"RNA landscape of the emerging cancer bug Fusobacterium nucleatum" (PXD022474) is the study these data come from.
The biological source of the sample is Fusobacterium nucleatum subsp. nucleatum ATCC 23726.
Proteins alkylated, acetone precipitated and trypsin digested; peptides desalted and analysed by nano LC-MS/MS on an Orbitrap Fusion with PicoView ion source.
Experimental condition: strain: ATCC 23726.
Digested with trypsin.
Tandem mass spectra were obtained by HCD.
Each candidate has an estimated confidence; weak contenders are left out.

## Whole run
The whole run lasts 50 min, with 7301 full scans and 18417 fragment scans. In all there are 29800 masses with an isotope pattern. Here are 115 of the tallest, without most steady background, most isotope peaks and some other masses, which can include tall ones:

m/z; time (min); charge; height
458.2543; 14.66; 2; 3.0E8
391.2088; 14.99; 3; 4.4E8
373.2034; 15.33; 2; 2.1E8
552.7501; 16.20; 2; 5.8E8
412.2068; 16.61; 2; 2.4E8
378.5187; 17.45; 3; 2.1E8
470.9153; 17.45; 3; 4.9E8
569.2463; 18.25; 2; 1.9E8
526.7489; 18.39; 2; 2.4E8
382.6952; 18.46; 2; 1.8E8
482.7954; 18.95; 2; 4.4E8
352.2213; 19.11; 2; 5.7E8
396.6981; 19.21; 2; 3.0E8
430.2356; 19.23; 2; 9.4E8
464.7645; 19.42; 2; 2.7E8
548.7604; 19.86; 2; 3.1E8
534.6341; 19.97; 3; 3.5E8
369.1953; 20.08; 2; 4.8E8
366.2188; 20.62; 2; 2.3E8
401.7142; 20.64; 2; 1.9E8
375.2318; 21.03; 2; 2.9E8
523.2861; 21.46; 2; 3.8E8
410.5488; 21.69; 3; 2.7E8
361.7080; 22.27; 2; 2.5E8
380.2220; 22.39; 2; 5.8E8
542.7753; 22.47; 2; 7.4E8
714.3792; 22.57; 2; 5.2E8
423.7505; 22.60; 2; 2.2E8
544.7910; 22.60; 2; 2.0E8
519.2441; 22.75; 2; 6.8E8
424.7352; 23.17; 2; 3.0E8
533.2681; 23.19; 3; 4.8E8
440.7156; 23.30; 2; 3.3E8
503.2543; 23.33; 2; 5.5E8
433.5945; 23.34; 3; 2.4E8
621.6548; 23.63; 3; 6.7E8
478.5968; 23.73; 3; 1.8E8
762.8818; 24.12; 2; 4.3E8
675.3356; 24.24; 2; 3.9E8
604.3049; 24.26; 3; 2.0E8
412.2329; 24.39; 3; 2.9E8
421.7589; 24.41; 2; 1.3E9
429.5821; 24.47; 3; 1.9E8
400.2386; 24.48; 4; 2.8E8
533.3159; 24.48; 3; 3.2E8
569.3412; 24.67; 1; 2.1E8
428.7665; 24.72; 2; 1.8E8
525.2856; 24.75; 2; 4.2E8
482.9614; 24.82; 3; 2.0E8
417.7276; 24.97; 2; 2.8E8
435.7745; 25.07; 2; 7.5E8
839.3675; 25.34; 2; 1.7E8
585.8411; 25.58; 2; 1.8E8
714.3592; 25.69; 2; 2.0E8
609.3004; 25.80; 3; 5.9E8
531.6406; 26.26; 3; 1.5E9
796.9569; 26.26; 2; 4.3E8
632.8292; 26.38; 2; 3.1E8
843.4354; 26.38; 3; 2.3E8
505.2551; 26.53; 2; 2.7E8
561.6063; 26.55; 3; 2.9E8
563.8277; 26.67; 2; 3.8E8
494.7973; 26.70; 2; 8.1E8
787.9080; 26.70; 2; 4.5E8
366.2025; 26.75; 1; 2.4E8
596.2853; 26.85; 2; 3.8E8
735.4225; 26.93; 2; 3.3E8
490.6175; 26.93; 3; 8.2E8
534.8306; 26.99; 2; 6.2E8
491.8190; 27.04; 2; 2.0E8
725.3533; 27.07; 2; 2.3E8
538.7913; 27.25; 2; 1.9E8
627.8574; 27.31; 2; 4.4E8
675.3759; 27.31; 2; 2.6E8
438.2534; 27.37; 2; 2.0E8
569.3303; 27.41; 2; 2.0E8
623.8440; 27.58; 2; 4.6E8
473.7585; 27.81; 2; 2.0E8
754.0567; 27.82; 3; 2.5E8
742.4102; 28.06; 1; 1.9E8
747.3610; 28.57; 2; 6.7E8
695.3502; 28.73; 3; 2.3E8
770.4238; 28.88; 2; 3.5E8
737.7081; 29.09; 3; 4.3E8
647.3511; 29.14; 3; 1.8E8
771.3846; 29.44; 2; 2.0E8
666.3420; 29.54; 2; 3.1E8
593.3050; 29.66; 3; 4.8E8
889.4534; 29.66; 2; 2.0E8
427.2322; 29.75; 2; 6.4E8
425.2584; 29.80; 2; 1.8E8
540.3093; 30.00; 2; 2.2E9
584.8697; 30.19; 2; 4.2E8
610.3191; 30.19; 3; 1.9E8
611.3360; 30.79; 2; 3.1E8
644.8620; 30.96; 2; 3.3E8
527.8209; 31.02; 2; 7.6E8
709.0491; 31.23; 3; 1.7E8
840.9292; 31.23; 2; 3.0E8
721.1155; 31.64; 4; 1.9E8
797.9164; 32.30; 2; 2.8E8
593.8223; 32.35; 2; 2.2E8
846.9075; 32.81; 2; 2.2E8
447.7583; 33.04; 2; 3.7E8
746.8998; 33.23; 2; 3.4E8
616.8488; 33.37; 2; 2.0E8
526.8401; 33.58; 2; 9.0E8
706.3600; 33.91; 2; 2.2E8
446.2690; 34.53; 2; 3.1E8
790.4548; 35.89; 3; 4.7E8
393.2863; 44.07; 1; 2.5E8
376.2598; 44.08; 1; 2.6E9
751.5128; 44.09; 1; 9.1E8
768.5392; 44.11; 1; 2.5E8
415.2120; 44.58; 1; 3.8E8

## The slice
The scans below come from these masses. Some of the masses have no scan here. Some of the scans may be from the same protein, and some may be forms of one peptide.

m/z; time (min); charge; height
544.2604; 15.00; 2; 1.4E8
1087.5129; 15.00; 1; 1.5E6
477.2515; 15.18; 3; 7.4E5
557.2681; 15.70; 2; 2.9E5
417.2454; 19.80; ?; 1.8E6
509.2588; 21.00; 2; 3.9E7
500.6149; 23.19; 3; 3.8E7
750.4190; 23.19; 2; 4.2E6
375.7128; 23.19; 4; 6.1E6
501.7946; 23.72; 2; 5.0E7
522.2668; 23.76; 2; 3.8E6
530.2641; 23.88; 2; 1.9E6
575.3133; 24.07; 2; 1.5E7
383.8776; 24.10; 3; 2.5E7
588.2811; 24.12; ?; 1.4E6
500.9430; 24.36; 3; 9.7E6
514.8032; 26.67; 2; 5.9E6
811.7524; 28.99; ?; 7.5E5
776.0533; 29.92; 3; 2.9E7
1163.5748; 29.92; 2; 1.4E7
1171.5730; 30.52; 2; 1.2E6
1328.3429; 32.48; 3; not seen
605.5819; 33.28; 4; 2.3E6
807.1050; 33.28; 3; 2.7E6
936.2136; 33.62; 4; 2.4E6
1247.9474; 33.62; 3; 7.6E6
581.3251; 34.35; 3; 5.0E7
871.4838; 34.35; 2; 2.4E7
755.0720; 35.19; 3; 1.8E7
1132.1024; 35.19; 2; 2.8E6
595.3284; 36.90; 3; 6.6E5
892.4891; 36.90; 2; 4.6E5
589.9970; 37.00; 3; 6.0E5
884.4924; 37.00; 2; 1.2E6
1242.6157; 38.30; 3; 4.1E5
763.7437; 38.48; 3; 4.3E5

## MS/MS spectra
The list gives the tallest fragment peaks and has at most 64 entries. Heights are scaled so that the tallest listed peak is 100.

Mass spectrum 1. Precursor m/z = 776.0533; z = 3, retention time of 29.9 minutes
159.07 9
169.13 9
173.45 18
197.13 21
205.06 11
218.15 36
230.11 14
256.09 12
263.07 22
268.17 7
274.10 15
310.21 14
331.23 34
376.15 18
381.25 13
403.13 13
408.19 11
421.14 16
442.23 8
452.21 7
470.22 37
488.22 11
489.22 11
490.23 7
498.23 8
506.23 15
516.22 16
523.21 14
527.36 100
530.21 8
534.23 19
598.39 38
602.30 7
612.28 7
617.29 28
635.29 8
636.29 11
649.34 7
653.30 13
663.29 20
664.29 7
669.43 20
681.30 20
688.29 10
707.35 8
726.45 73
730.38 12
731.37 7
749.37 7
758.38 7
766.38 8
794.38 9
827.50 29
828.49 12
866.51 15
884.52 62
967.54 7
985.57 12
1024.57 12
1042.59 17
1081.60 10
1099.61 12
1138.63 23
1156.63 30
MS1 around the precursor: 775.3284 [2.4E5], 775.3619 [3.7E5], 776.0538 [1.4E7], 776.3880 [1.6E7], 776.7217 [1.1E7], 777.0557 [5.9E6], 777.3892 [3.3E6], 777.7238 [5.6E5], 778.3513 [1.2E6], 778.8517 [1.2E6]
Fragment annotation: 218.15 -> y2 +AK, 331.23 -> y3 +I, 527.36 -> y5 +PV, 598.39 -> y6 +A, 669.43 -> y7 +A, 726.45 -> y8 +G, 827.50 -> y9 +T, 884.52 -> y10 +G, 985.57 -> y11 +T, 1042.59 -> y12 +G, 1099.61 -> y13 +G, 1156.63 -> y14 +G, 159.07 -> b2 +GT, 274.10 -> b3 +D, 421.14 -> b4 +M[+15.9949], 534.23 -> b5 +L, 681.30 -> b6 +F, 794.38 -> b7 +I, 866.51 -> y10-H2O, 1024.57 -> y12-H2O, 1081.60 -> y13-H2O, 1138.63 -> y14-H2O, 758.38 -> y18-NH3^2+, 256.09 -> b3-H2O, 403.13 -> b4-H2O, 470.22 -> b5-CH4SO, 516.22 -> b5-H2O, 730.38 -> b7-CH4SO, 506.23 -> a5, 766.38 -> a7, 169.13 -> int. PV-CO, 197.13 -> int. PV, 205.06 -> int. GM[+15.9949], 230.11 -> int. TAG, 263.07 -> int. DM[+15.9949], 268.17 -> int. APV, 310.21 -> int. PVI, 376.15 -> int. DM[+15.9949]L, 381.25 -> int. APVI, 408.19 -> int. M[+15.9949]LF
Assignment: GTDM[+15.9949]LFITAGM[+15.9949]GGGTGTGAAPVIAK [0.99]
From: Cell division protein FtsZ (ftsZ, D5RBA6)

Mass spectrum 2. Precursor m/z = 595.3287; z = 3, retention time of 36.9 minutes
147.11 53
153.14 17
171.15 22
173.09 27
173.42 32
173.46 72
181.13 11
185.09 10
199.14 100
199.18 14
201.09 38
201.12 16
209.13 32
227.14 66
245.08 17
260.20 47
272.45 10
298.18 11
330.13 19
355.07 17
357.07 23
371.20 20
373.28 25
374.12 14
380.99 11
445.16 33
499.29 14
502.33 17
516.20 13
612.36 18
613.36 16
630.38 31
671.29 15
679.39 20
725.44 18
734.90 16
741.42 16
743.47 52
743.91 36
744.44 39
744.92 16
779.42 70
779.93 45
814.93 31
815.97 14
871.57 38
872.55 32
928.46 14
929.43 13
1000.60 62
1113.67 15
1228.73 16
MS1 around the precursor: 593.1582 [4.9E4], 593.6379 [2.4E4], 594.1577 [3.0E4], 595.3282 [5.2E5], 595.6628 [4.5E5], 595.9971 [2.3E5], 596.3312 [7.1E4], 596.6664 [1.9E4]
Fragment annotation: 147.11 -> y1 +K, 260.20 -> y2 +L, 373.28 -> y3 +L, 502.33 -> y4 +E, 630.38 -> y5 +Q, 743.47 -> y6 +I, 871.57 -> y7 +K, 1000.60 -> y8 +E, 1113.67 -> y9 +I, 1228.73 -> y10 +D, 679.39 -> y11^2+ +E, 743.91 -> y12^2+ +E, 779.42 -> y13^2+ +A, 814.93 -> y14^2+ +A, 227.14 -> b2 +[+42.0106]-LA, 298.18 -> b3 +A, 671.29 -> b6 +EED, 612.36 -> y5-H2O, 613.36 -> y5-NH3, 734.90 -> y12-H2O^2+, 209.13 -> b2-H2O, 199.14 -> a2, 173.09 -> int. AE-CO, 201.09 -> int. AE, 245.08 -> int. ED, 330.13 -> int. AEE, 374.12 -> int. EED, 445.16 -> int. AEED, 499.29 -> int. EKIQ
Assignment: [+42.0106]-LAAEEDIEKIQELLK [0.85]; alternatively other [0.15]
From: Cell division protein FtsZ (ftsZ, D5RBA6)

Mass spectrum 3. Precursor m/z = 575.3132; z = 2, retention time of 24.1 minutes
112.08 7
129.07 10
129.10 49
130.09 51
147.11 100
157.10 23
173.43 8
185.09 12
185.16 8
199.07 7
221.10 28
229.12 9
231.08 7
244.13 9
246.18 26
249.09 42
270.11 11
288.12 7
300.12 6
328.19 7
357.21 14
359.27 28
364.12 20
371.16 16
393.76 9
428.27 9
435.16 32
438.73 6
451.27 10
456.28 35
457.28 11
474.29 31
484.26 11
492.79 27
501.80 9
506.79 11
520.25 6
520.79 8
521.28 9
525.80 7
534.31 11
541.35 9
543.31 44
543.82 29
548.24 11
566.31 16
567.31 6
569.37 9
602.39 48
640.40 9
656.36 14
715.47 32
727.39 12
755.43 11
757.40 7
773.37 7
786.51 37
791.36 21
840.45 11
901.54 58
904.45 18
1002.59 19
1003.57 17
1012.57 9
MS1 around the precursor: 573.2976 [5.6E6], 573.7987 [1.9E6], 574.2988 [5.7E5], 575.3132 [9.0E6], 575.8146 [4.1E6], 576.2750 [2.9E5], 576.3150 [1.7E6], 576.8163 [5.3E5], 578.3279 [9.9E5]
Fragment annotation: 147.11 -> y1 +K, 246.18 -> y2 +V, 359.27 -> y3 +L, 474.29 -> y4 +D, 602.39 -> y5 +K, 715.47 -> y6 +I, 786.51 -> y7 +A, 393.76 -> y7^2+, 901.54 -> y8 +D, 451.27 -> y8^2+, 1002.59 -> y9 +T, 501.80 -> y9^2+, 249.09 -> b2 +M[+15.9949]T, 364.12 -> b3 +D, 435.16 -> b4 +A, 548.24 -> b5 +I, 791.36 -> b7 +KD, 904.45 -> b8 +L, 129.10 -> y1-H2O, 130.09 -> y1-NH3, 456.28 -> y4-H2O, 492.79 -> y9-H2O^2+, 185.09 -> b2-CH4SO, 231.08 -> b2-H2O, 300.12 -> b3-CH4SO, 371.16 -> b4-CH4SO, 840.45 -> b8-CH4SO, 221.10 -> a2, 520.25 -> a5, 566.31 -> precursor-H2O^2+, 229.12 -> int. DL, 244.13 -> int. KD, 270.11 -> int. TDA-H2O, 288.12 -> int. TDA, 328.19 -> int. DLV, 357.21 -> int. IKD
Assignment: M[+15.9949]TDAIKDLVK [0.99]
From: Cell division protein FtsZ (ftsZ, D5RBA6)

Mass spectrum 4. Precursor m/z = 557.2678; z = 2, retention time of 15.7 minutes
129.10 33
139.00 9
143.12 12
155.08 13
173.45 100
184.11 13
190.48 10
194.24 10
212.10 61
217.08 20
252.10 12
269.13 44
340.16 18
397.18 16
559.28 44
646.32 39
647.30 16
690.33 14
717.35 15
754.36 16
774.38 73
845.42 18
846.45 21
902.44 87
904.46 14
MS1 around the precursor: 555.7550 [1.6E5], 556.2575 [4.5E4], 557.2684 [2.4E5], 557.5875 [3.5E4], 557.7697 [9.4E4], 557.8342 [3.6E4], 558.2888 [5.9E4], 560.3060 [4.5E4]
Fragment annotation: 559.28 -> y5, 646.32 -> y6 +S, 717.35 -> y7 +A, 774.38 -> y8 +G, 845.42 -> y9 +A, 902.44 -> y10 +G, 212.10 -> b2 +[+26.0157]-GQ, 269.13 -> b3 +G, 340.16 -> b4 +A, 397.18 -> b5 +G, 252.10 -> b3-NH3, 184.11 -> a2
Assignment: [+26.0157]-GQGAGASPETGR [0.90]
From: Cell division protein FtsZ (ftsZ, D5RBA6)

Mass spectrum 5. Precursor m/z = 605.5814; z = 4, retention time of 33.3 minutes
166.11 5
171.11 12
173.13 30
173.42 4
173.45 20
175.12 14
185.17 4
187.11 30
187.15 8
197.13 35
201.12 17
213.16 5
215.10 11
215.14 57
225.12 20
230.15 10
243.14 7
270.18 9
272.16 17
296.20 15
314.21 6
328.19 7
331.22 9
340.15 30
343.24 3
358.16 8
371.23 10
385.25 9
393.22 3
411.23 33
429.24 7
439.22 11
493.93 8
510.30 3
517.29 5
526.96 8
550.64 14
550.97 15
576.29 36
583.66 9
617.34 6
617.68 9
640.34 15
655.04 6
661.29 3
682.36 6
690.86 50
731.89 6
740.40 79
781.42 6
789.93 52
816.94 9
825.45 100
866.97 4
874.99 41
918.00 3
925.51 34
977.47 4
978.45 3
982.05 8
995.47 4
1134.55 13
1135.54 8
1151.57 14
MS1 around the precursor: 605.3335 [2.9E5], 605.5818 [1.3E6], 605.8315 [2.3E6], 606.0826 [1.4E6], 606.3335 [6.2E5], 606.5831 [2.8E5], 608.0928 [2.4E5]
Fragment annotation: 175.12 -> y1 +R, 331.22 -> y2 +R, 166.11 -> y2^2+, 517.29 -> y4 +GE, 1151.57 -> y9, 576.29 -> y9^2+, 640.34 -> y10^2+ +K, 690.86 -> y11^2+ +T, 740.40 -> y12^2+ +V, 493.93 -> y12^3+, 789.93 -> y13^2+ +V, 526.96 -> y13^3+, 825.45 -> y14^2+ +A, 550.64 -> y14^3+, 874.99 -> y15^2+ +V, 583.66 -> y15^3+, 925.51 -> y16^2+ +T, 617.34 -> y16^3+, 982.05 -> y17^2+ +L, 655.04 -> y17^3+, 243.14 -> b2 +EL, 358.16 -> b3 +D, 1134.55 -> y9-NH3, 682.36 -> y11-NH3^2+, 731.89 -> y12-NH3^2+, 781.42 -> y13-NH3^2+, 816.94 -> y14-NH3^2+, 225.12 -> b2-H2O, 340.15 -> b3-H2O, 439.22 -> b4-H2O, 215.14 -> a2, 171.11 -> int. VA, 173.13 -> int. TV-CO, 185.17 -> int. VL-CO, 201.12 -> int. TV, 213.16 -> int. VL, 230.15 -> int. TK, 270.18 -> int. VAV, 272.16 -> int. TVA, 296.20 -> int. VLT-H2O, 314.21 -> int. VLT, 328.19 -> int. LDV, 371.23 -> int. TVAV, 385.25 -> int. LTVA, 429.24 -> int. DVLT, 550.97 -> y14^3+ isotope, 617.68 -> y16^3+ isotope
Assignment: ELDVLTVAVVTKPFNFEGERR [0.99]
From: Cell division protein FtsZ (ftsZ, D5RBA6)

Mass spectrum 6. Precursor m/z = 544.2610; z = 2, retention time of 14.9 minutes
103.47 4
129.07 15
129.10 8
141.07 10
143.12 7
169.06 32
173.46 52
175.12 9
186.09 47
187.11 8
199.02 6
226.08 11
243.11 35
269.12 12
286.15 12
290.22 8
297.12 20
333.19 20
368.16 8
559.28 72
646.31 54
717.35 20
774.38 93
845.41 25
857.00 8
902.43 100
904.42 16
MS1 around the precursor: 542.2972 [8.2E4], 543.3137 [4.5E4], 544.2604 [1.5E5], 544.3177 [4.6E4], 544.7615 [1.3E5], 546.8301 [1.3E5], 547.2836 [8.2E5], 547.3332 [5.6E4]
Relative to scan 4, this peptide measures about 26.01 Da lighter. Shared peaks include that scan's y5, y6, y7, y8, y9 and y10. Shifted by that mass: scan 4's b2 to 186.09, b3 to 243.11.
Fragment annotation: 175.12 -> y1 +R, 333.19 -> y3 +TG, 559.28 -> y5 +PE, 646.31 -> y6 +S, 717.35 -> y7 +A, 774.38 -> y8 +G, 845.41 -> y9 +A, 902.43 -> y10 +G, 186.09 -> b2 +GQ, 243.11 -> b3 +G, 169.06 -> b2-NH3, 226.08 -> b3-NH3, 297.12 -> b4-NH3, 129.07 -> int. GA
Assignment: GQGAGASPETGR [0.99]
From: Cell division protein FtsZ (ftsZ, D5RBA6)

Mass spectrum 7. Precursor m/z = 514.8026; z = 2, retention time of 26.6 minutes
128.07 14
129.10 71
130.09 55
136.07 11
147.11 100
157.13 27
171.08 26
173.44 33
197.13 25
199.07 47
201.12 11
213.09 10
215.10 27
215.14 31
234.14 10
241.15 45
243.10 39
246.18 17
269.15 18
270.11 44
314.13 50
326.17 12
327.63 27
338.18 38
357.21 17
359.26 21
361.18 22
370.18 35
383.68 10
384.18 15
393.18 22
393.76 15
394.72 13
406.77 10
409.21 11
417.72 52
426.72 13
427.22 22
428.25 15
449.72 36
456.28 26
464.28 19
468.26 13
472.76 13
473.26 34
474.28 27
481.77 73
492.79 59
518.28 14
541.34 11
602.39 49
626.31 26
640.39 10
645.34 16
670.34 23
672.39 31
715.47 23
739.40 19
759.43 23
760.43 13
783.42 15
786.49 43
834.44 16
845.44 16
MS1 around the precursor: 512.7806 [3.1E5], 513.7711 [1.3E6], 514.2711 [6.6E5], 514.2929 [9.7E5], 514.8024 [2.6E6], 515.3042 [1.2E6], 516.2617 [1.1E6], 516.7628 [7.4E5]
Compared with scan 3, the neutral mass is about 121.02 Da lighter. The peaks in common include that scan's y1, y2, y3, y4, y5, y6, y7 and y7^2+. Moved by the same mass: scan 3's b2 to 128.07 (b1 here), b3 to 243.10 (b2 here), b4 to 314.13 (b3 here), b5 to 427.22 (b4 here), b7 to 670.34 (b6 here).
Fragment annotation: 147.11 -> y1 +K, 246.18 -> y2 +V, 359.26 -> y3 +L, 474.28 -> y4 +D, 602.39 -> y5 +K, 715.47 -> y6 +I, 786.49 -> y7 +A, 393.76 -> y7^2+, 128.07 -> b1 +[+26.0157]-T, 243.10 -> b2 +D, 314.13 -> b3 +A, 427.22 -> b4 +I, 670.34 -> b6 +KD, 783.42 -> b7 +L, 129.10 -> y1-H2O, 130.09 -> y1-NH3, 456.28 -> y4-H2O, 409.21 -> b4-H2O, 215.10 -> a2, 357.21 -> int. IKD
Assignment: [+26.0157]-TDAIKDLVK [0.80]; alternatively other [0.20]
From: Cell division protein FtsZ (ftsZ, D5RBA6), if the peptide is right

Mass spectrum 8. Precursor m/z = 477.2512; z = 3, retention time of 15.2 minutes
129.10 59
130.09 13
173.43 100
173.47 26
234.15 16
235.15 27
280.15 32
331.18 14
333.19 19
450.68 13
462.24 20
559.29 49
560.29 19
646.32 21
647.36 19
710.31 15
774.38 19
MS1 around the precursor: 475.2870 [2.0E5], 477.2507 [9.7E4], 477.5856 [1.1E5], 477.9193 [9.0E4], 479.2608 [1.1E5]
Relative to scan 6, the neutral mass is about 342.22 Da heavier. Shared peaks include that scan's y3, y5, y6 and y8.
Fragment annotation: 333.19 -> y3 +TGR, 462.24 -> y4 +E, 559.29 -> y5 +P, 280.15 -> y5^2+, 646.32 -> y6 +S, 774.38 -> y8 +GA
Assignment: LTKGQGAGASPETGR [0.90]
From: Cell division protein FtsZ (ftsZ, D5RBA6)

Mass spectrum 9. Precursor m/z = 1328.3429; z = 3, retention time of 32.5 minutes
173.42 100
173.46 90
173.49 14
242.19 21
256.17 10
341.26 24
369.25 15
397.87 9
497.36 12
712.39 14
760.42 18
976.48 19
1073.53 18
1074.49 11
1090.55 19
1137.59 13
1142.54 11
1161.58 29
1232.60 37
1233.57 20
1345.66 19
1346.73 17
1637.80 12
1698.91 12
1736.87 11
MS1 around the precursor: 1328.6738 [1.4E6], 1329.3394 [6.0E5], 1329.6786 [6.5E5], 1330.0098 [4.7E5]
Fragment annotation: 760.42 -> y6, 976.48 -> y8 +TD, 1090.55 -> y9 +N, 1161.58 -> y10 +A, 1232.60 -> y11 +A, 1637.80 -> y14 +EYI, 1736.87 -> y15 +V, 242.19 -> b2 +IK, 341.26 -> b3 +V, 1073.53 -> y9-NH3, 1142.54 -> y21-NH3^2+, 256.17 -> int. IAA, 369.25 -> int. VIGV
Assignment: IKVIGVGGGGGNAINDM[+15.9949]LYSGVTGVEYIAANTDKQDLEK [0.60]; alternatively other [0.40]
From: Cell division protein FtsZ (ftsZ, D5RBA6), if the peptide is right

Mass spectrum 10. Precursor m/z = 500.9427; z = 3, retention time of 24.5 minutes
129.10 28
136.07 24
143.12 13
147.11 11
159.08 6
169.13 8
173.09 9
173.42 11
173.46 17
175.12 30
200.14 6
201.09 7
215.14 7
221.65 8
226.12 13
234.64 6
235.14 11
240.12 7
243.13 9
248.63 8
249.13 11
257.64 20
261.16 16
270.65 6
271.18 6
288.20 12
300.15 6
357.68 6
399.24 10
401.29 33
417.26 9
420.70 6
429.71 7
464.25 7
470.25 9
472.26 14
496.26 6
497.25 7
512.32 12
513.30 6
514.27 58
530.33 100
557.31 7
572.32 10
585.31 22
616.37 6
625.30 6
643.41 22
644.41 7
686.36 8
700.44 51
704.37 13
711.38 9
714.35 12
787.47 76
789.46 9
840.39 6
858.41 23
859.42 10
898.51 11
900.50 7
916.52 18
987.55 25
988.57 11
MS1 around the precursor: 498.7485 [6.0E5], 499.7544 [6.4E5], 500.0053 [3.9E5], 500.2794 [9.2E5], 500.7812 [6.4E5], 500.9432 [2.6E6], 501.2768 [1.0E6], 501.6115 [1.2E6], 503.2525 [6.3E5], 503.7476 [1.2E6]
Fragment annotation: 175.12 -> y1 +R, 288.20 -> y2 +L, 401.29 -> y3 +L, 530.33 -> y4 +E, 643.41 -> y5 +I, 700.44 -> y6 +G, 787.47 -> y7 +S, 916.52 -> y8 +E, 987.55 -> y9 +A, 399.24 -> b3 +RKN, 514.27 -> b4 +N[+0.9840], 257.64 -> b4^2+, 585.31 -> b5 +A, 714.35 -> b6 +E, 357.68 -> b6^2+, 858.41 -> b8 +SG, 271.18 -> y2-NH3, 512.32 -> y4-H2O, 513.30 -> y4-NH3, 898.51 -> y8-H2O, 496.26 -> b4-H2O, 497.25 -> b4-NH3, 248.63 -> b4-H2O^2+, 249.13 -> b4-NH3^2+, 840.39 -> b8-H2O, 420.70 -> b8-H2O^2+, 686.36 -> a6, 173.09 -> int. AE-CO, 201.09 -> int. AE, 215.14 -> int. IE-CO, 243.13 -> int. IE, 300.15 -> int. GIE
Assignment: RKNN[+0.9840]AESGIELLR [0.50]; alternatively RKN[+0.9840]NAESGIELLR [0.05]; alternatively other [0.45]
The doubt is over which residue is modified.
From: Cell division protein FtsZ (ftsZ, D5RBA6), if the peptide is right

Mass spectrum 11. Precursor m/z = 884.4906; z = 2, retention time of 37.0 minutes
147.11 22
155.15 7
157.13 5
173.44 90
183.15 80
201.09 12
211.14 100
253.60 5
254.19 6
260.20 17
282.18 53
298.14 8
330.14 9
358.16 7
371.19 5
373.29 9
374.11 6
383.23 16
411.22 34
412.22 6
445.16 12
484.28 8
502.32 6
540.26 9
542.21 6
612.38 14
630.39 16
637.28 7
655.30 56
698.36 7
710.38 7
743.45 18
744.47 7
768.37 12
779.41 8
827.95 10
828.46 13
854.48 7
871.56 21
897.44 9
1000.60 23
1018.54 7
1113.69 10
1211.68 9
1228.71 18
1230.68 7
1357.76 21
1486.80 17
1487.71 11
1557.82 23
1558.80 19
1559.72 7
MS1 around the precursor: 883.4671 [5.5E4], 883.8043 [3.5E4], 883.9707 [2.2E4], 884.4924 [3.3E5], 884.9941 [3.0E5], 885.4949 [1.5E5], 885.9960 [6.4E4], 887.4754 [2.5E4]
Relative to scan 2, the neutral mass is about 16.00 Da lighter. Shared peaks include scan 2's y4, y5, y6, y7, y8, y9, y10 and y13^2+. Moved by the same mass: scan 2's b2 to 211.14, b3 to 282.18, b6 to 655.30.
Fragment annotation: 147.11 -> y1 +K, 260.20 -> y2 +L, 373.29 -> y3 +L, 502.32 -> y4 +E, 630.39 -> y5 +Q, 743.45 -> y6 +I, 871.56 -> y7 +K, 1000.60 -> y8 +E, 1113.69 -> y9 +I, 1228.71 -> y10 +D, 1357.76 -> y11 +E, 1486.80 -> y12 +E, 1557.82 -> y13 +A, 779.41 -> y13^2+, 211.14 -> b2 +[+26.0157]-LA, 282.18 -> b3 +A, 411.22 -> b4 +E, 540.26 -> b5 +E, 655.30 -> b6 +D, 768.37 -> b7 +I, 698.36 -> b12^2+, 612.38 -> y5-H2O, 1211.68 -> y10-NH3, 637.28 -> b6-H2O, 183.15 -> a2, 254.19 -> a3, 383.23 -> a4, 201.09 -> int. AE, 358.16 -> int. EDI, 371.19 -> int. IQE, 445.16 -> int. AEED
Assignment: [+26.0157]-LAAEEDIEKIQELLK [0.85]; alternatively other [0.15]
From: Cell division protein FtsZ (ftsZ, D5RBA6)

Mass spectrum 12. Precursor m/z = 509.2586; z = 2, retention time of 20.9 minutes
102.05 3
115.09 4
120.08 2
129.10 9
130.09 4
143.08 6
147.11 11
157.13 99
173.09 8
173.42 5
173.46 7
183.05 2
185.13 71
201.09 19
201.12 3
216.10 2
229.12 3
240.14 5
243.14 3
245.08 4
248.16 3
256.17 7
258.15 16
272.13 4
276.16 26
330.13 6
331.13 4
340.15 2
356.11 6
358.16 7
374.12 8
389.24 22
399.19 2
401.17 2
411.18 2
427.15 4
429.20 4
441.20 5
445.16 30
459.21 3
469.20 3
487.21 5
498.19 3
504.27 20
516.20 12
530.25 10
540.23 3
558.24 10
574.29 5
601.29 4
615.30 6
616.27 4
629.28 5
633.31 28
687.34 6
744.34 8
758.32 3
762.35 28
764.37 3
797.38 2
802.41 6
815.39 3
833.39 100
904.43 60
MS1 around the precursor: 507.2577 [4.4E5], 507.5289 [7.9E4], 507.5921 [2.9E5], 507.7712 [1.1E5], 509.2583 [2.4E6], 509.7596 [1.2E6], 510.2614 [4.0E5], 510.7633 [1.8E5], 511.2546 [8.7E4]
Fragment annotation: 147.11 -> y1 +K, 276.16 -> y2 +E, 389.24 -> y3 +I, 504.27 -> y4 +D, 633.31 -> y5 +E, 762.35 -> y6 +E, 833.39 -> y7 +A, 904.43 -> y8 +A, 185.13 -> b2 +LA, 256.17 -> b3 +A, 629.28 -> b6 +EED, 129.10 -> y1-H2O, 130.09 -> y1-NH3, 258.15 -> y2-H2O, 615.30 -> y5-H2O, 744.34 -> y6-H2O, 815.39 -> y7-H2O, 157.13 -> a2, 601.29 -> a6, 115.09 -> int. AA-CO, 143.08 -> int. AA, 173.09 -> int. AE-CO, 201.09 -> int. AE, 201.12 -> int. DI-CO, 229.12 -> int. DI, 243.14 -> int. IE, 245.08 -> int. ED, 272.13 -> int. AAE, 356.11 -> int. EED-H2O, 358.16 -> int. EDI, 374.12 -> int. EED, 401.17 -> int. AAEE, 445.16 -> int. AEED, 102.05 -> imm(E)
Assignment: LAAEEDIEK [0.99]
From: Cell division protein FtsZ (ftsZ, D5RBA6)

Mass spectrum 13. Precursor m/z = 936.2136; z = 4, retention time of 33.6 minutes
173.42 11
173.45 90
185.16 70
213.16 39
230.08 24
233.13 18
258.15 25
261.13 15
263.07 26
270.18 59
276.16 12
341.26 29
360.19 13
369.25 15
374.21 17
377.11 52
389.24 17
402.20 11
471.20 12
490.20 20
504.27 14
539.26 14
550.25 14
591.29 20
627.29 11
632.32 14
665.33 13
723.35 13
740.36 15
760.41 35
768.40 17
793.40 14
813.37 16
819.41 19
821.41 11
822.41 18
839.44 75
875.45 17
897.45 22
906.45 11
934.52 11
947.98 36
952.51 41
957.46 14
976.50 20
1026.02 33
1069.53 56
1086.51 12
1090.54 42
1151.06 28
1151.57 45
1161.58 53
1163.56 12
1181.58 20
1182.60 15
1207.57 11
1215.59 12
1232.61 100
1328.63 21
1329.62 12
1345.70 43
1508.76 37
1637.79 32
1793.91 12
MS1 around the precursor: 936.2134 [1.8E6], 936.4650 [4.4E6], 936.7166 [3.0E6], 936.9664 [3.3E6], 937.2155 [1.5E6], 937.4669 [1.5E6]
Fragment annotation: 276.16 -> y2 +EK, 389.24 -> y3 +L, 504.27 -> y4 +D, 632.32 -> y5 +Q, 760.41 -> y6 +K, 875.45 -> y7 +D, 976.50 -> y8 +T, 1090.54 -> y9 +N, 1161.58 -> y10 +A, 1232.61 -> y11 +A, 1345.70 -> y12 +I, 1508.76 -> y13 +Y, 1637.79 -> y14 +E, 819.41 -> y14^2+, 1793.91 -> y16 +GV, 897.45 -> y16^2+, 947.98 -> y17^2+ +T, 665.33 -> y18^3+ +V, 1026.02 -> y19^2+ +G, 1069.53 -> y20^2+ +S, 1151.06 -> y21^2+ +Y, 213.16 -> b2 +VI, 270.18 -> b3 +G, 369.25 -> b4 +V, 768.40 -> b10, 839.44 -> b11 +A, 952.51 -> b12 +I, 1181.58 -> b14 +ND, 1328.63 -> b15 +M[+15.9949], 258.15 -> y2-H2O, 1215.59 -> y11-NH3, 1329.62 -> y24-H2O^2+, 822.41 -> b11-NH3, 934.52 -> b12-H2O, 1163.56 -> b14-H2O, 185.16 -> a2, 341.26 -> a4, 230.08 -> int. ND, 233.13 -> int. M[+15.9949]L-CO, 261.13 -> int. M[+15.9949]L, 263.07 -> int. DM[+15.9949], 377.11 -> int. NDM[+15.9949], 1151.57 -> y21^2+ isotope
Assignment: VIGVGGGGGNAINDM[+15.9949]LYSGVTGVEYIAANTDKQDLEK [0.99]
From: Cell division protein FtsZ (ftsZ, D5RBA6)

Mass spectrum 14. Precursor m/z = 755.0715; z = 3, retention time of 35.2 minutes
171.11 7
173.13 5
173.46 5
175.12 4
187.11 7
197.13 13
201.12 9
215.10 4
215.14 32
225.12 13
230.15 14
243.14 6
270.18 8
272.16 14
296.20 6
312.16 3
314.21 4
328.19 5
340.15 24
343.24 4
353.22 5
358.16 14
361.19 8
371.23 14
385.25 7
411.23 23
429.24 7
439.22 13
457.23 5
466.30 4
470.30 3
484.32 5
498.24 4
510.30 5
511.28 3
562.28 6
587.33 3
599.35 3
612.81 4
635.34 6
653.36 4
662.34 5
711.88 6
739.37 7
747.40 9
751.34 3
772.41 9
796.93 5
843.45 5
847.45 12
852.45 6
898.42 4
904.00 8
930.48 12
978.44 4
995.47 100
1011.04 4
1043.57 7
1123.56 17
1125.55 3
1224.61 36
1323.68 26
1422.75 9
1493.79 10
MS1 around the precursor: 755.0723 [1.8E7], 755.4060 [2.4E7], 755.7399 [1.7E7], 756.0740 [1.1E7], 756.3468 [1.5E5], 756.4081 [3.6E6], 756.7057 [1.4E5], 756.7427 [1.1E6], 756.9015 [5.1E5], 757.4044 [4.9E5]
Against scan 5, this peptide measures about 156.10 Da lighter. Shared peaks include scan 5's b2, b3 and y1. Moved by the same mass, divided by the ion's charge: that scan's y4 to 361.19 (y3 here), y9 to 995.47 (y8 here), y9^2+ to 498.24 (y8^2+ here), y10^2+ to 562.28 (y9^2+ here), y11^2+ to 612.81 (y10^2+ here).
Fragment annotation: 175.12 -> y1 +R, 361.19 -> y3 +GE, 751.34 -> y6 +NFE, 898.42 -> y7 +F, 995.47 -> y8 +P, 498.24 -> y8^2+, 1123.56 -> y9 +K, 562.28 -> y9^2+, 1224.61 -> y10 +T, 612.81 -> y10^2+, 1323.68 -> y11 +V, 662.34 -> y11^2+, 1422.75 -> y12 +V, 711.88 -> y12^2+, 1493.79 -> y13 +A, 747.40 -> y13^2+, 796.93 -> y14^2+ +V, 847.45 -> y15^2+ +T, 904.00 -> y16^2+ +L, 1011.04 -> y18^2+ +DV, 243.14 -> b2 +EL, 358.16 -> b3 +D, 457.23 -> b4 +V, 978.44 -> y8-NH3, 225.12 -> b2-H2O, 340.15 -> b3-H2O, 439.22 -> b4-H2O, 653.36 -> b6-H2O, 215.14 -> a2, 429.24 -> a4, 171.11 -> int. VA, 173.13 -> int. TV-CO, 187.11 -> int. DV-CO, 201.12 -> int. TV, 215.10 -> int. DV, 230.15 -> int. TK, 270.18 -> int. VAV, 272.16 -> int. TVA, 296.20 -> int. VLT-H2O, 314.21 -> int. VLT, 328.19 -> int. LDV, 371.23 -> int. TVAV, 385.25 -> int. LTVA
Assignment: ELDVLTVAVVTKPFNFEGER [0.99]
From: Cell division protein FtsZ (ftsZ, D5RBA6)

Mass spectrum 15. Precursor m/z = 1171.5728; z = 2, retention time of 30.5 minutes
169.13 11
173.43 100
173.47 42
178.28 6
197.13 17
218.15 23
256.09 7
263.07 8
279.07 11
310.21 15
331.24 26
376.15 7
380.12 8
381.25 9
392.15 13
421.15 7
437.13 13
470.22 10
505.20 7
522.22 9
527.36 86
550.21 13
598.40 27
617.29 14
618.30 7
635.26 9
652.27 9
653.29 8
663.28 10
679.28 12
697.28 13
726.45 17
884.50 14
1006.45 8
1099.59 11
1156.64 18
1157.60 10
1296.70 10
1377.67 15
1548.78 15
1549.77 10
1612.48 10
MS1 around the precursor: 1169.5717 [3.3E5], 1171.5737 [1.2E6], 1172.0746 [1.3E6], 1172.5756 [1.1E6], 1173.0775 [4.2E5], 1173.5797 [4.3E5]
Fragment annotation: 218.15 -> y2 +AK, 331.24 -> y3 +I, 527.36 -> y5 +PV, 598.40 -> y6 +A, 726.45 -> y8 +GA, 1099.59 -> y13, 1156.64 -> y14 +G, 437.13 -> b4, 550.21 -> b5 +L, 697.28 -> b6 +F, 256.09 -> b3-H2O, 679.28 -> b6-H2O, 522.22 -> a5, 310.21 -> int. PVI, 381.25 -> int. APVI
Assignment: GTDM[+31.9898]LFITAGM[+15.9949]GGGTGTGAAPVIAK [0.40]; alternatively other [0.60]
From: Cell division protein FtsZ (ftsZ, D5RBA6), if the peptide is right

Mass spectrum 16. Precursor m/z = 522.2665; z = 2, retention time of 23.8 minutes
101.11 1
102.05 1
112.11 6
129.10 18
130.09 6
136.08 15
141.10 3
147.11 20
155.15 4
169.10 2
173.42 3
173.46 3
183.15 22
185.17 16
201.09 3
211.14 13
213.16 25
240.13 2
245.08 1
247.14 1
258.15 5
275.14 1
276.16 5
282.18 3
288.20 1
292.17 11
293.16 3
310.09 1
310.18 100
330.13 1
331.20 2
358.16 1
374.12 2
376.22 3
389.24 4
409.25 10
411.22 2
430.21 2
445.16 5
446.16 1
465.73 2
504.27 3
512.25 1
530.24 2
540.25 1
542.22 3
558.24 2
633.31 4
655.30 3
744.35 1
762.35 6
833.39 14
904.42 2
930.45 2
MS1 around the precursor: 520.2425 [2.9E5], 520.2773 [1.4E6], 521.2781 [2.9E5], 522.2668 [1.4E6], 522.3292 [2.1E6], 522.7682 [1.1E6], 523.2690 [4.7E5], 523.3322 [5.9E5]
Relative to scan 12, this peptide measures about 26.02 Da heavier. Recurring here: scan 12's y1, y2, y3, y4, y5, y6, y7 and y8. Moved by the same mass: that scan's b2 to 211.14, b3 to 282.18, b6 to 655.30.
Fragment annotation: 147.11 -> y1 +K, 276.16 -> y2 +E, 389.24 -> y3 +I, 504.27 -> y4 +D, 633.31 -> y5 +E, 762.35 -> y6 +E, 833.39 -> y7 +A, 904.42 -> y8 +A, 211.14 -> b2 +[+26.0157]-LA, 282.18 -> b3 +A, 411.22 -> b4 +E, 655.30 -> b6 +ED, 129.10 -> y1-H2O, 130.09 -> y1-NH3, 258.15 -> y2-H2O, 112.11 -> a1, 183.15 -> a2, 330.13 -> int. AEE, 358.16 -> int. EDI, 374.12 -> int. EED, 445.16 -> int. AEED, 101.11 -> imm(K), 102.05 -> imm(E)
Assignment: [+26.0157]-LAAEEDIEK [0.80]; alternatively other [0.20]
From: Cell division protein FtsZ (ftsZ, D5RBA6), if the peptide is right

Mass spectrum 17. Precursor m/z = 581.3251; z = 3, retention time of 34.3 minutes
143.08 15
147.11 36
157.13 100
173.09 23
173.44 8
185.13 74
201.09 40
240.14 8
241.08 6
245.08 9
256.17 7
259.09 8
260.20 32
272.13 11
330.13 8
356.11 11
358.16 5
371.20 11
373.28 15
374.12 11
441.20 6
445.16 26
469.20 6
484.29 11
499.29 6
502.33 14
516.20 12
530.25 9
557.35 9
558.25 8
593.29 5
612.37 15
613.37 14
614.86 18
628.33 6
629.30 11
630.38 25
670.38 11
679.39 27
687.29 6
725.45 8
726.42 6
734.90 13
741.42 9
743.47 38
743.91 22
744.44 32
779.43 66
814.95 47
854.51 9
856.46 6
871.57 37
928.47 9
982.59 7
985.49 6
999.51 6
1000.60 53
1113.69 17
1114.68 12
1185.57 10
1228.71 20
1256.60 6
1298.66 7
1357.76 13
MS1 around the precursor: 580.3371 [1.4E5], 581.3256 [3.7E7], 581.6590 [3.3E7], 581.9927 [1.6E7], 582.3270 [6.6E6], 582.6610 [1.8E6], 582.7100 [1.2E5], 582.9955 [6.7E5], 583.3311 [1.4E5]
Against scan 11, the neutral mass is about 26.01 Da lighter. Shared peaks include that scan's y5, y6, y7, y8, y9, y10, y11 and y13^2+. Shifted by that mass: that scan's b2 to 185.13, b3 to 256.17.
Fragment annotation: 147.11 -> y1 +K, 260.20 -> y2 +L, 373.28 -> y3 +L, 502.33 -> y4 +E, 630.38 -> y5 +Q, 743.47 -> y6 +I, 871.57 -> y7 +K, 1000.60 -> y8 +E, 1113.69 -> y9 +I, 557.35 -> y9^2+, 1228.71 -> y10 +D, 614.86 -> y10^2+, 1357.76 -> y11 +E, 679.39 -> y11^2+, 743.91 -> y12^2+ +E, 779.43 -> y13^2+ +A, 814.95 -> y14^2+ +A, 185.13 -> b2 +LA, 256.17 -> b3 +A, 999.51 -> b9, 612.37 -> y5-H2O, 725.45 -> y6-H2O, 982.59 -> y8-H2O, 670.38 -> y11-H2O^2+, 734.90 -> y12-H2O^2+, 157.13 -> a2, 143.08 -> int. AA, 173.09 -> int. AE-CO, 201.09 -> int. AE, 241.08 -> int. EE-H2O, 245.08 -> int. ED, 259.09 -> int. EE, 272.13 -> int. AAE, 330.13 -> int. AEE, 356.11 -> int. EED-H2O, 358.16 -> int. EDI, 374.12 -> int. EED, 445.16 -> int. AEED, 499.29 -> int. EKIQ
Assignment: LAAEEDIEKIQELLK [0.99]
From: Cell division protein FtsZ (ftsZ, D5RBA6)

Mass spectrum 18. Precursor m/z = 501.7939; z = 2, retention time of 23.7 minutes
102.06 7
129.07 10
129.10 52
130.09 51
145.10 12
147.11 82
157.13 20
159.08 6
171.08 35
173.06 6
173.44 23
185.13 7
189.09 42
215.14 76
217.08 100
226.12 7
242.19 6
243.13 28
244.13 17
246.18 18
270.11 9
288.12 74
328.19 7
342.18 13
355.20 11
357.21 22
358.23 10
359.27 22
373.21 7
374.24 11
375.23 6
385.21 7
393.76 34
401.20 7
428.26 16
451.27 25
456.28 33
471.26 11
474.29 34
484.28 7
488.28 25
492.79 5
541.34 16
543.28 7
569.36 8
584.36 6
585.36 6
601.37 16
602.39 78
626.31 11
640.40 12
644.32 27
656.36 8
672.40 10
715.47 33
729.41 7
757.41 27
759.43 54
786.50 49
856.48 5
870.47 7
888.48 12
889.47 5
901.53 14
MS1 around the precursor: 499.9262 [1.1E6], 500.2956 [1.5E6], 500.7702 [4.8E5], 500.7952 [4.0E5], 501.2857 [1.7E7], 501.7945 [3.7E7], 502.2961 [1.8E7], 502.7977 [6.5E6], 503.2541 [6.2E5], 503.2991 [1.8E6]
Against scan 3, the neutral mass is about 147.04 Da lighter. Recurring here: that scan's y3, y4, y5, y6, y7, y7^2+, y8 and y8^2+. Shifted by that mass: that scan's b3 to 217.08 (b2 here), b4 to 288.12 (b3 here), b5 to 401.20 (b4 here), b7 to 644.32 (b6 here), b8 to 757.41 (b7 here).
Fragment annotation: 147.11 -> y1 +K, 246.18 -> y2 +V, 359.27 -> y3 +L, 474.29 -> y4 +D, 602.39 -> y5 +K, 715.47 -> y6 +I, 786.50 -> y7 +A, 393.76 -> y7^2+, 901.53 -> y8 +D, 451.27 -> y8^2+, 217.08 -> b2 +TD, 288.12 -> b3 +A, 401.20 -> b4 +I, 644.32 -> b6 +KD, 757.41 -> b7 +L, 856.48 -> b8 +V, 129.10 -> y1-H2O, 130.09 -> y1-NH3, 456.28 -> y4-H2O, 585.36 -> y5-NH3, 270.11 -> b3-H2O, 626.31 -> b6-H2O, 189.09 -> a2, 373.21 -> a4, 729.41 -> a7, 492.79 -> precursor-H2O^2+, 157.13 -> int. AI-CO, 185.13 -> int. AI, 242.19 -> int. IK, 244.13 -> int. KD, 328.19 -> int. DLV, 357.21 -> int. IKD
Assignment: TDAIKDLVK [0.99]
From: Cell division protein FtsZ (ftsZ, D5RBA6)

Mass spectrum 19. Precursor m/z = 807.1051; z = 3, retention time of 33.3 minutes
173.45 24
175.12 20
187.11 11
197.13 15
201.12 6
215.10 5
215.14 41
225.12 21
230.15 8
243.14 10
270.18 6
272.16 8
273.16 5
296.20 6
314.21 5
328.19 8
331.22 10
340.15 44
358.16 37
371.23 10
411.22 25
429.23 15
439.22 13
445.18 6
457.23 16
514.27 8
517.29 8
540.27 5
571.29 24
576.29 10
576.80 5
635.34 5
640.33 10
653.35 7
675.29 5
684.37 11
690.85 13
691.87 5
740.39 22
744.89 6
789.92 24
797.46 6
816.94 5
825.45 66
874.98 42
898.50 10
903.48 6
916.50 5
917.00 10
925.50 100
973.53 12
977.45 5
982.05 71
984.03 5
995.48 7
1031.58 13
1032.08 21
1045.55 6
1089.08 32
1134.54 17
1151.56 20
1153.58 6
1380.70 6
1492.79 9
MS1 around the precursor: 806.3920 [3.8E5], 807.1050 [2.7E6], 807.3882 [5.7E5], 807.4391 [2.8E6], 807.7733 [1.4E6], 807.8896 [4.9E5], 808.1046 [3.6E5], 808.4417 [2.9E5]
The same neutral mass as scan 5, at another charge and at about the same time. Shared peaks include scan 5's y10^2+, y11^2+, y12^2+, y13^2+, y14^2+, y15^2+, y16^2+ and y17^2+.
Fragment annotation: 175.12 -> y1 +R, 331.22 -> y2 +R, 517.29 -> y4 +GE, 1151.56 -> y9, 576.29 -> y9^2+, 640.33 -> y10^2+ +K, 1380.70 -> y11 +T, 690.85 -> y11^2+, 740.39 -> y12^2+ +V, 789.92 -> y13^2+ +V, 825.45 -> y14^2+ +A, 874.98 -> y15^2+ +V, 925.50 -> y16^2+ +T, 982.05 -> y17^2+ +L, 1031.58 -> y18^2+ +V, 1089.08 -> y19^2+ +D, 243.14 -> b2 +EL, 358.16 -> b3 +D, 457.23 -> b4 +V, 1134.54 -> y9-NH3, 816.94 -> y14-NH3^2+, 916.50 -> y16-H2O^2+, 917.00 -> y16-NH3^2+, 973.53 -> y17-NH3^2+, 225.12 -> b2-H2O, 340.15 -> b3-H2O, 439.22 -> b4-H2O, 653.35 -> b6-H2O, 215.14 -> a2, 429.23 -> a4, 187.11 -> int. DV-CO, 201.12 -> int. TV, 215.10 -> int. DV, 230.15 -> int. TK, 270.18 -> int. VAV, 272.16 -> int. TVA, 296.20 -> int. VLT-H2O, 314.21 -> int. VLT, 328.19 -> int. LDV, 371.23 -> int. TVAV, 1032.08 -> y18^2+ isotope
Assignment: ELDVLTVAVVTKPFNFEGERR [0.99]
From: Cell division protein FtsZ (ftsZ, D5RBA6)

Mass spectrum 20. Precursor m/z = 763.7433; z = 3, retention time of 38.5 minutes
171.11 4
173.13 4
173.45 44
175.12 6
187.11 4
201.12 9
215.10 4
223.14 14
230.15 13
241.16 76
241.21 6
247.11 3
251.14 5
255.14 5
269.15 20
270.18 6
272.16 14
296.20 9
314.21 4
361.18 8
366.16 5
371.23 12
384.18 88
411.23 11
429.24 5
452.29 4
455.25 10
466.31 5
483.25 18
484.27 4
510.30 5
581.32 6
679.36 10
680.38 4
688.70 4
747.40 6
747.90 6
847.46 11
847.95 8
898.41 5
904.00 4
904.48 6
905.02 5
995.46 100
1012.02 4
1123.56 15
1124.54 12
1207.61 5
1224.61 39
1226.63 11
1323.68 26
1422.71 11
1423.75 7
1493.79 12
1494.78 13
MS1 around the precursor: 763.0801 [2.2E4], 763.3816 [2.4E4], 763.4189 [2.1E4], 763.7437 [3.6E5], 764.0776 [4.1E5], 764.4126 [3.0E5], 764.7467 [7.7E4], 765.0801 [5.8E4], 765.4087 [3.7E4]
Compared with scan 14, this peptide measures about 26.02 Da heavier. The peaks in common include that scan's y8, y9, y10, y11, y13, y13^2+, y15^2+ and y16^2+. Shifted by that mass: scan 14's b2 to 269.15, b3 to 384.18, b4 to 483.25.
Fragment annotation: 175.12 -> y1 +R, 361.18 -> y3 +GE, 898.41 -> y7, 995.46 -> y8 +P, 1123.56 -> y9 +K, 1224.61 -> y10 +T, 1323.68 -> y11 +V, 1493.79 -> y13 +AV, 747.40 -> y13^2+, 847.46 -> y15^2+ +TV, 904.00 -> y16^2+ +L, 269.15 -> b2 +[+26.0157]-EL, 384.18 -> b3 +D, 483.25 -> b4 +V, 251.14 -> b2-H2O, 366.16 -> b3-H2O, 679.36 -> b6-H2O, 241.16 -> a2, 455.25 -> a4, 171.11 -> int. VA, 201.12 -> int. TV, 230.15 -> int. TK, 272.16 -> int. TVA, 371.23 -> int. TVAV, 429.24 -> int. DVLT, 747.90 -> y13^2+ isotope, 1494.78 -> y13 isotope
Assignment: [+26.0157]-ELDVLTVAVVTKPFNFEGER [0.85]; alternatively other [0.15]
From: Cell division protein FtsZ (ftsZ, D5RBA6)

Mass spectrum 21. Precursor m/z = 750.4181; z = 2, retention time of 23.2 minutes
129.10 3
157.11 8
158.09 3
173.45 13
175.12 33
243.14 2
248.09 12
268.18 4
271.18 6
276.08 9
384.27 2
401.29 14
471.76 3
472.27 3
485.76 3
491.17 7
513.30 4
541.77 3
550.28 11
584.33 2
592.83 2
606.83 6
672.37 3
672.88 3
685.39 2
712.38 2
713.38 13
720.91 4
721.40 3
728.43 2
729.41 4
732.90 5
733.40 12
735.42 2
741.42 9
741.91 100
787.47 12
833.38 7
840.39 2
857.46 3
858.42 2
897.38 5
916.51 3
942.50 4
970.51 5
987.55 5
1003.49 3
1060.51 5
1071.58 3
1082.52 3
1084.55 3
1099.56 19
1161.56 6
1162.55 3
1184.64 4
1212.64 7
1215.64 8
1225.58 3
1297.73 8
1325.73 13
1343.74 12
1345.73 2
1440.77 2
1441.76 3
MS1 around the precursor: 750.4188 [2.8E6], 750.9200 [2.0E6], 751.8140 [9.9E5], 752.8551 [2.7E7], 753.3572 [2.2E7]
Fragment annotation: 175.12 -> y1 +R, 401.29 -> y3 +LL, 787.47 -> y7, 916.51 -> y8 +E, 987.55 -> y9 +A, 1215.64 -> y11 +NN, 1343.74 -> y12 +K, 672.37 -> y12^2+, 513.30 -> b4, 584.33 -> b5 +A, 713.38 -> b6 +E, 970.51 -> b9 +SGI, 485.76 -> b9^2+, 1099.56 -> b10 +E, 550.28 -> b10^2+, 1212.64 -> b11 +L, 606.83 -> b11^2+, 1325.73 -> b12 +L, 157.11 -> y1-H2O, 158.09 -> y1-NH3, 271.18 -> y2-NH3, 384.27 -> y3-NH3, 268.18 -> b2-NH3, 840.39 -> b8-NH3, 1082.52 -> b10-NH3, 541.77 -> b10-NH3^2+, 1297.73 -> a12, 741.42 -> precursor-H2O^2+, 741.91 -> precursor-NH3^2+, 243.14 -> int. IE
Assignment: RKNNAESGIELLR [0.99]
From: Cell division protein FtsZ (ftsZ, D5RBA6)

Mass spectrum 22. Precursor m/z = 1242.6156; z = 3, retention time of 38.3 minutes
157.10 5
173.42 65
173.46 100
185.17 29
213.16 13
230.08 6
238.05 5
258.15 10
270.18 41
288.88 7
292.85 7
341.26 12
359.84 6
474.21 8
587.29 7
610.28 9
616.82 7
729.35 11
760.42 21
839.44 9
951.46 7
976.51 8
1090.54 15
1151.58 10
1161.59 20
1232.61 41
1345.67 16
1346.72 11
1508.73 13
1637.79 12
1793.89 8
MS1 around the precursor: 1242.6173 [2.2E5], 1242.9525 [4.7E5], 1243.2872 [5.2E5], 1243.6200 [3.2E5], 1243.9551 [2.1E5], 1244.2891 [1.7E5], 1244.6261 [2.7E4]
Relative to scan 13, the neutral mass is about 16.00 Da lighter. The peaks in common include that scan's y6, y8, y9, y10, y11, y12, y14 and y16.
Fragment annotation: 760.42 -> y6, 976.51 -> y8 +TD, 1090.54 -> y9 +N, 1161.59 -> y10 +A, 1232.61 -> y11 +A, 616.82 -> y11^2+, 1345.67 -> y12 +I, 1637.79 -> y14 +EY, 1793.89 -> y16 +GV, 213.16 -> b2 +VI, 270.18 -> b3 +G, 839.44 -> b11, 258.15 -> y2-H2O, 185.17 -> a2, 157.10 -> int. GV, 230.08 -> int. ND, 474.21 -> int. INDM
Assignment: VIGVGGGGGNAINDMLYSGVTGVEYIAANTDKQDLEK [0.90]
From: Cell division protein FtsZ (ftsZ, D5RBA6)

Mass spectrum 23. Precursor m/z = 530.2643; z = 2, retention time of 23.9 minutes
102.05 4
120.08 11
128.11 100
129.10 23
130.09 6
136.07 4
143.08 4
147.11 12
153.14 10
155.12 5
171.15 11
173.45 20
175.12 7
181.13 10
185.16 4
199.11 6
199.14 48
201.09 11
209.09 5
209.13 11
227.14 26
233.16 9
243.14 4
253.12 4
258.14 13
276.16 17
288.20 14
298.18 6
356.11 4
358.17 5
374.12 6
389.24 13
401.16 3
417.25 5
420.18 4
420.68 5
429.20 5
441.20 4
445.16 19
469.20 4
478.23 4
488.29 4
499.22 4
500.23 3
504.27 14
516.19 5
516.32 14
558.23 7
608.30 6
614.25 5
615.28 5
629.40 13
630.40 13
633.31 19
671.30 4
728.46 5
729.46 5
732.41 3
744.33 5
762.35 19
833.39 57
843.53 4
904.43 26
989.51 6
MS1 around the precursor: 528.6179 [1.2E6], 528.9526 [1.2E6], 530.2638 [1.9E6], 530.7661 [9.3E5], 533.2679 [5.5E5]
Relative to scan 12, this peptide measures about 42.01 Da heavier. The peaks in common include that scan's y1, y2, y3, y4, y5, y6, y7 and y8. Shifted by that mass: scan 12's b2 to 227.14, b3 to 298.18.
Fragment annotation: 147.11 -> y1 +K, 276.16 -> y2 +E, 389.24 -> y3 +I, 504.27 -> y4 +D, 633.31 -> y5 +E, 762.35 -> y6 +E, 833.39 -> y7 +A, 904.43 -> y8 +A, 227.14 -> b2 +[+42.0106]-LA, 298.18 -> b3 +A, 129.10 -> y1-H2O, 130.09 -> y1-NH3, 258.14 -> y2-H2O, 744.33 -> y6-H2O, 209.13 -> b2-H2O, 128.11 -> a1, 199.14 -> a2, 143.08 -> int. AA, 201.09 -> int. AE, 243.14 -> int. IE, 374.12 -> int. EED, 401.16 -> int. AAEE, 445.16 -> int. AEED, 102.05 -> imm(E)
Assignment: [+42.0106]-LAAEEDIEK [0.85]; alternatively other [0.15]
From: Cell division protein FtsZ (ftsZ, D5RBA6)

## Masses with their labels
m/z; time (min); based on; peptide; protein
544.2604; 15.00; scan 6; GQGAGASPETGR; ftsZ
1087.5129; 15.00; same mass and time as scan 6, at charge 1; GQGAGASPETGR; ftsZ
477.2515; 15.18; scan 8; LTKGQGAGASPETGR; ftsZ
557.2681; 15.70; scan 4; [+26.0157]-GQGAGASPETGR; ftsZ
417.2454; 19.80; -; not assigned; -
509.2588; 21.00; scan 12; LAAEEDIEK; ftsZ
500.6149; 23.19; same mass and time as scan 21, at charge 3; RKNNAESGIELLR; ftsZ
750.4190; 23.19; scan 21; RKNNAESGIELLR; ftsZ
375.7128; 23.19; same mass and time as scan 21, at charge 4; RKNNAESGIELLR; ftsZ
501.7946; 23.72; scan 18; TDAIKDLVK; ftsZ
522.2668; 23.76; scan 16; [+26.0157]-LAAEEDIEK (uncertain); ftsZ, if the peptide is right
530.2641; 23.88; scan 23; [+42.0106]-LAAEEDIEK; ftsZ
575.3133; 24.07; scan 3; M[+15.9949]TDAIKDLVK; ftsZ
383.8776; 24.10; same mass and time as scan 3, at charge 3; M[+15.9949]TDAIKDLVK; ftsZ
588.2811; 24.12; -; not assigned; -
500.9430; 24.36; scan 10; RKNN[+0.9840]AESGIELLR (uncertain); ftsZ, if the peptide is right
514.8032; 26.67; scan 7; [+26.0157]-TDAIKDLVK (uncertain); ftsZ, if the peptide is right
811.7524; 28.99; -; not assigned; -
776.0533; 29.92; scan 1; GTDM[+15.9949]LFITAGM[+15.9949]GGGTGTGAAPVIAK; ftsZ
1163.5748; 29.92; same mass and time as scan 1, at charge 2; GTDM[+15.9949]LFITAGM[+15.9949]GGGTGTGAAPVIAK; ftsZ
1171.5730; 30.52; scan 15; GTDM[+31.9898]LFITAGM[+15.9949]GGGTGTGAAPVIAK (only a guess); ftsZ, if the peptide is right
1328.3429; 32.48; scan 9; IKVIGVGGGGGNAINDM[+15.9949]LYSGVTGVEYIAANTDKQDLEK (uncertain); ftsZ, if the peptide is right
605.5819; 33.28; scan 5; ELDVLTVAVVTKPFNFEGERR; ftsZ
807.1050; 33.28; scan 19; ELDVLTVAVVTKPFNFEGERR; ftsZ
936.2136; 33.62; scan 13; VIGVGGGGGNAINDM[+15.9949]LYSGVTGVEYIAANTDKQDLEK; ftsZ
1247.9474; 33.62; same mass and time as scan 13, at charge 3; VIGVGGGGGNAINDM[+15.9949]LYSGVTGVEYIAANTDKQDLEK; ftsZ
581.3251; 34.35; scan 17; LAAEEDIEKIQELLK; ftsZ
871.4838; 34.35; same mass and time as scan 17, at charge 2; LAAEEDIEKIQELLK; ftsZ
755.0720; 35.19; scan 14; ELDVLTVAVVTKPFNFEGER; ftsZ
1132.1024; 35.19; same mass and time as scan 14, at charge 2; ELDVLTVAVVTKPFNFEGER; ftsZ
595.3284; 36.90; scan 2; [+42.0106]-LAAEEDIEKIQELLK; ftsZ
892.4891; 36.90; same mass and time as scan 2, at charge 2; [+42.0106]-LAAEEDIEKIQELLK; ftsZ
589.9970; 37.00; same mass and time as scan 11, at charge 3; [+26.0157]-LAAEEDIEKIQELLK; ftsZ
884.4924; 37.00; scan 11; [+26.0157]-LAAEEDIEKIQELLK; ftsZ
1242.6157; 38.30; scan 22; VIGVGGGGGNAINDMLYSGVTGVEYIAANTDKQDLEK; ftsZ
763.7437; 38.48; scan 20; [+26.0157]-ELDVLTVAVVTKPFNFEGER; ftsZ

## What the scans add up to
- Scans 1, 2, 3, 4, 5, 6, 8, 11, 12, 13, 14, 17, 18, 19, 20, 21, 22 and 23: 11 peptides of Cell division protein FtsZ (ftsZ, D5RBA6). These scans cover residues 1-10, 13-49, 62-116 and 120-152 of its 360 residues. Scans 7, 9, 10, 15 and 16 may belong here too.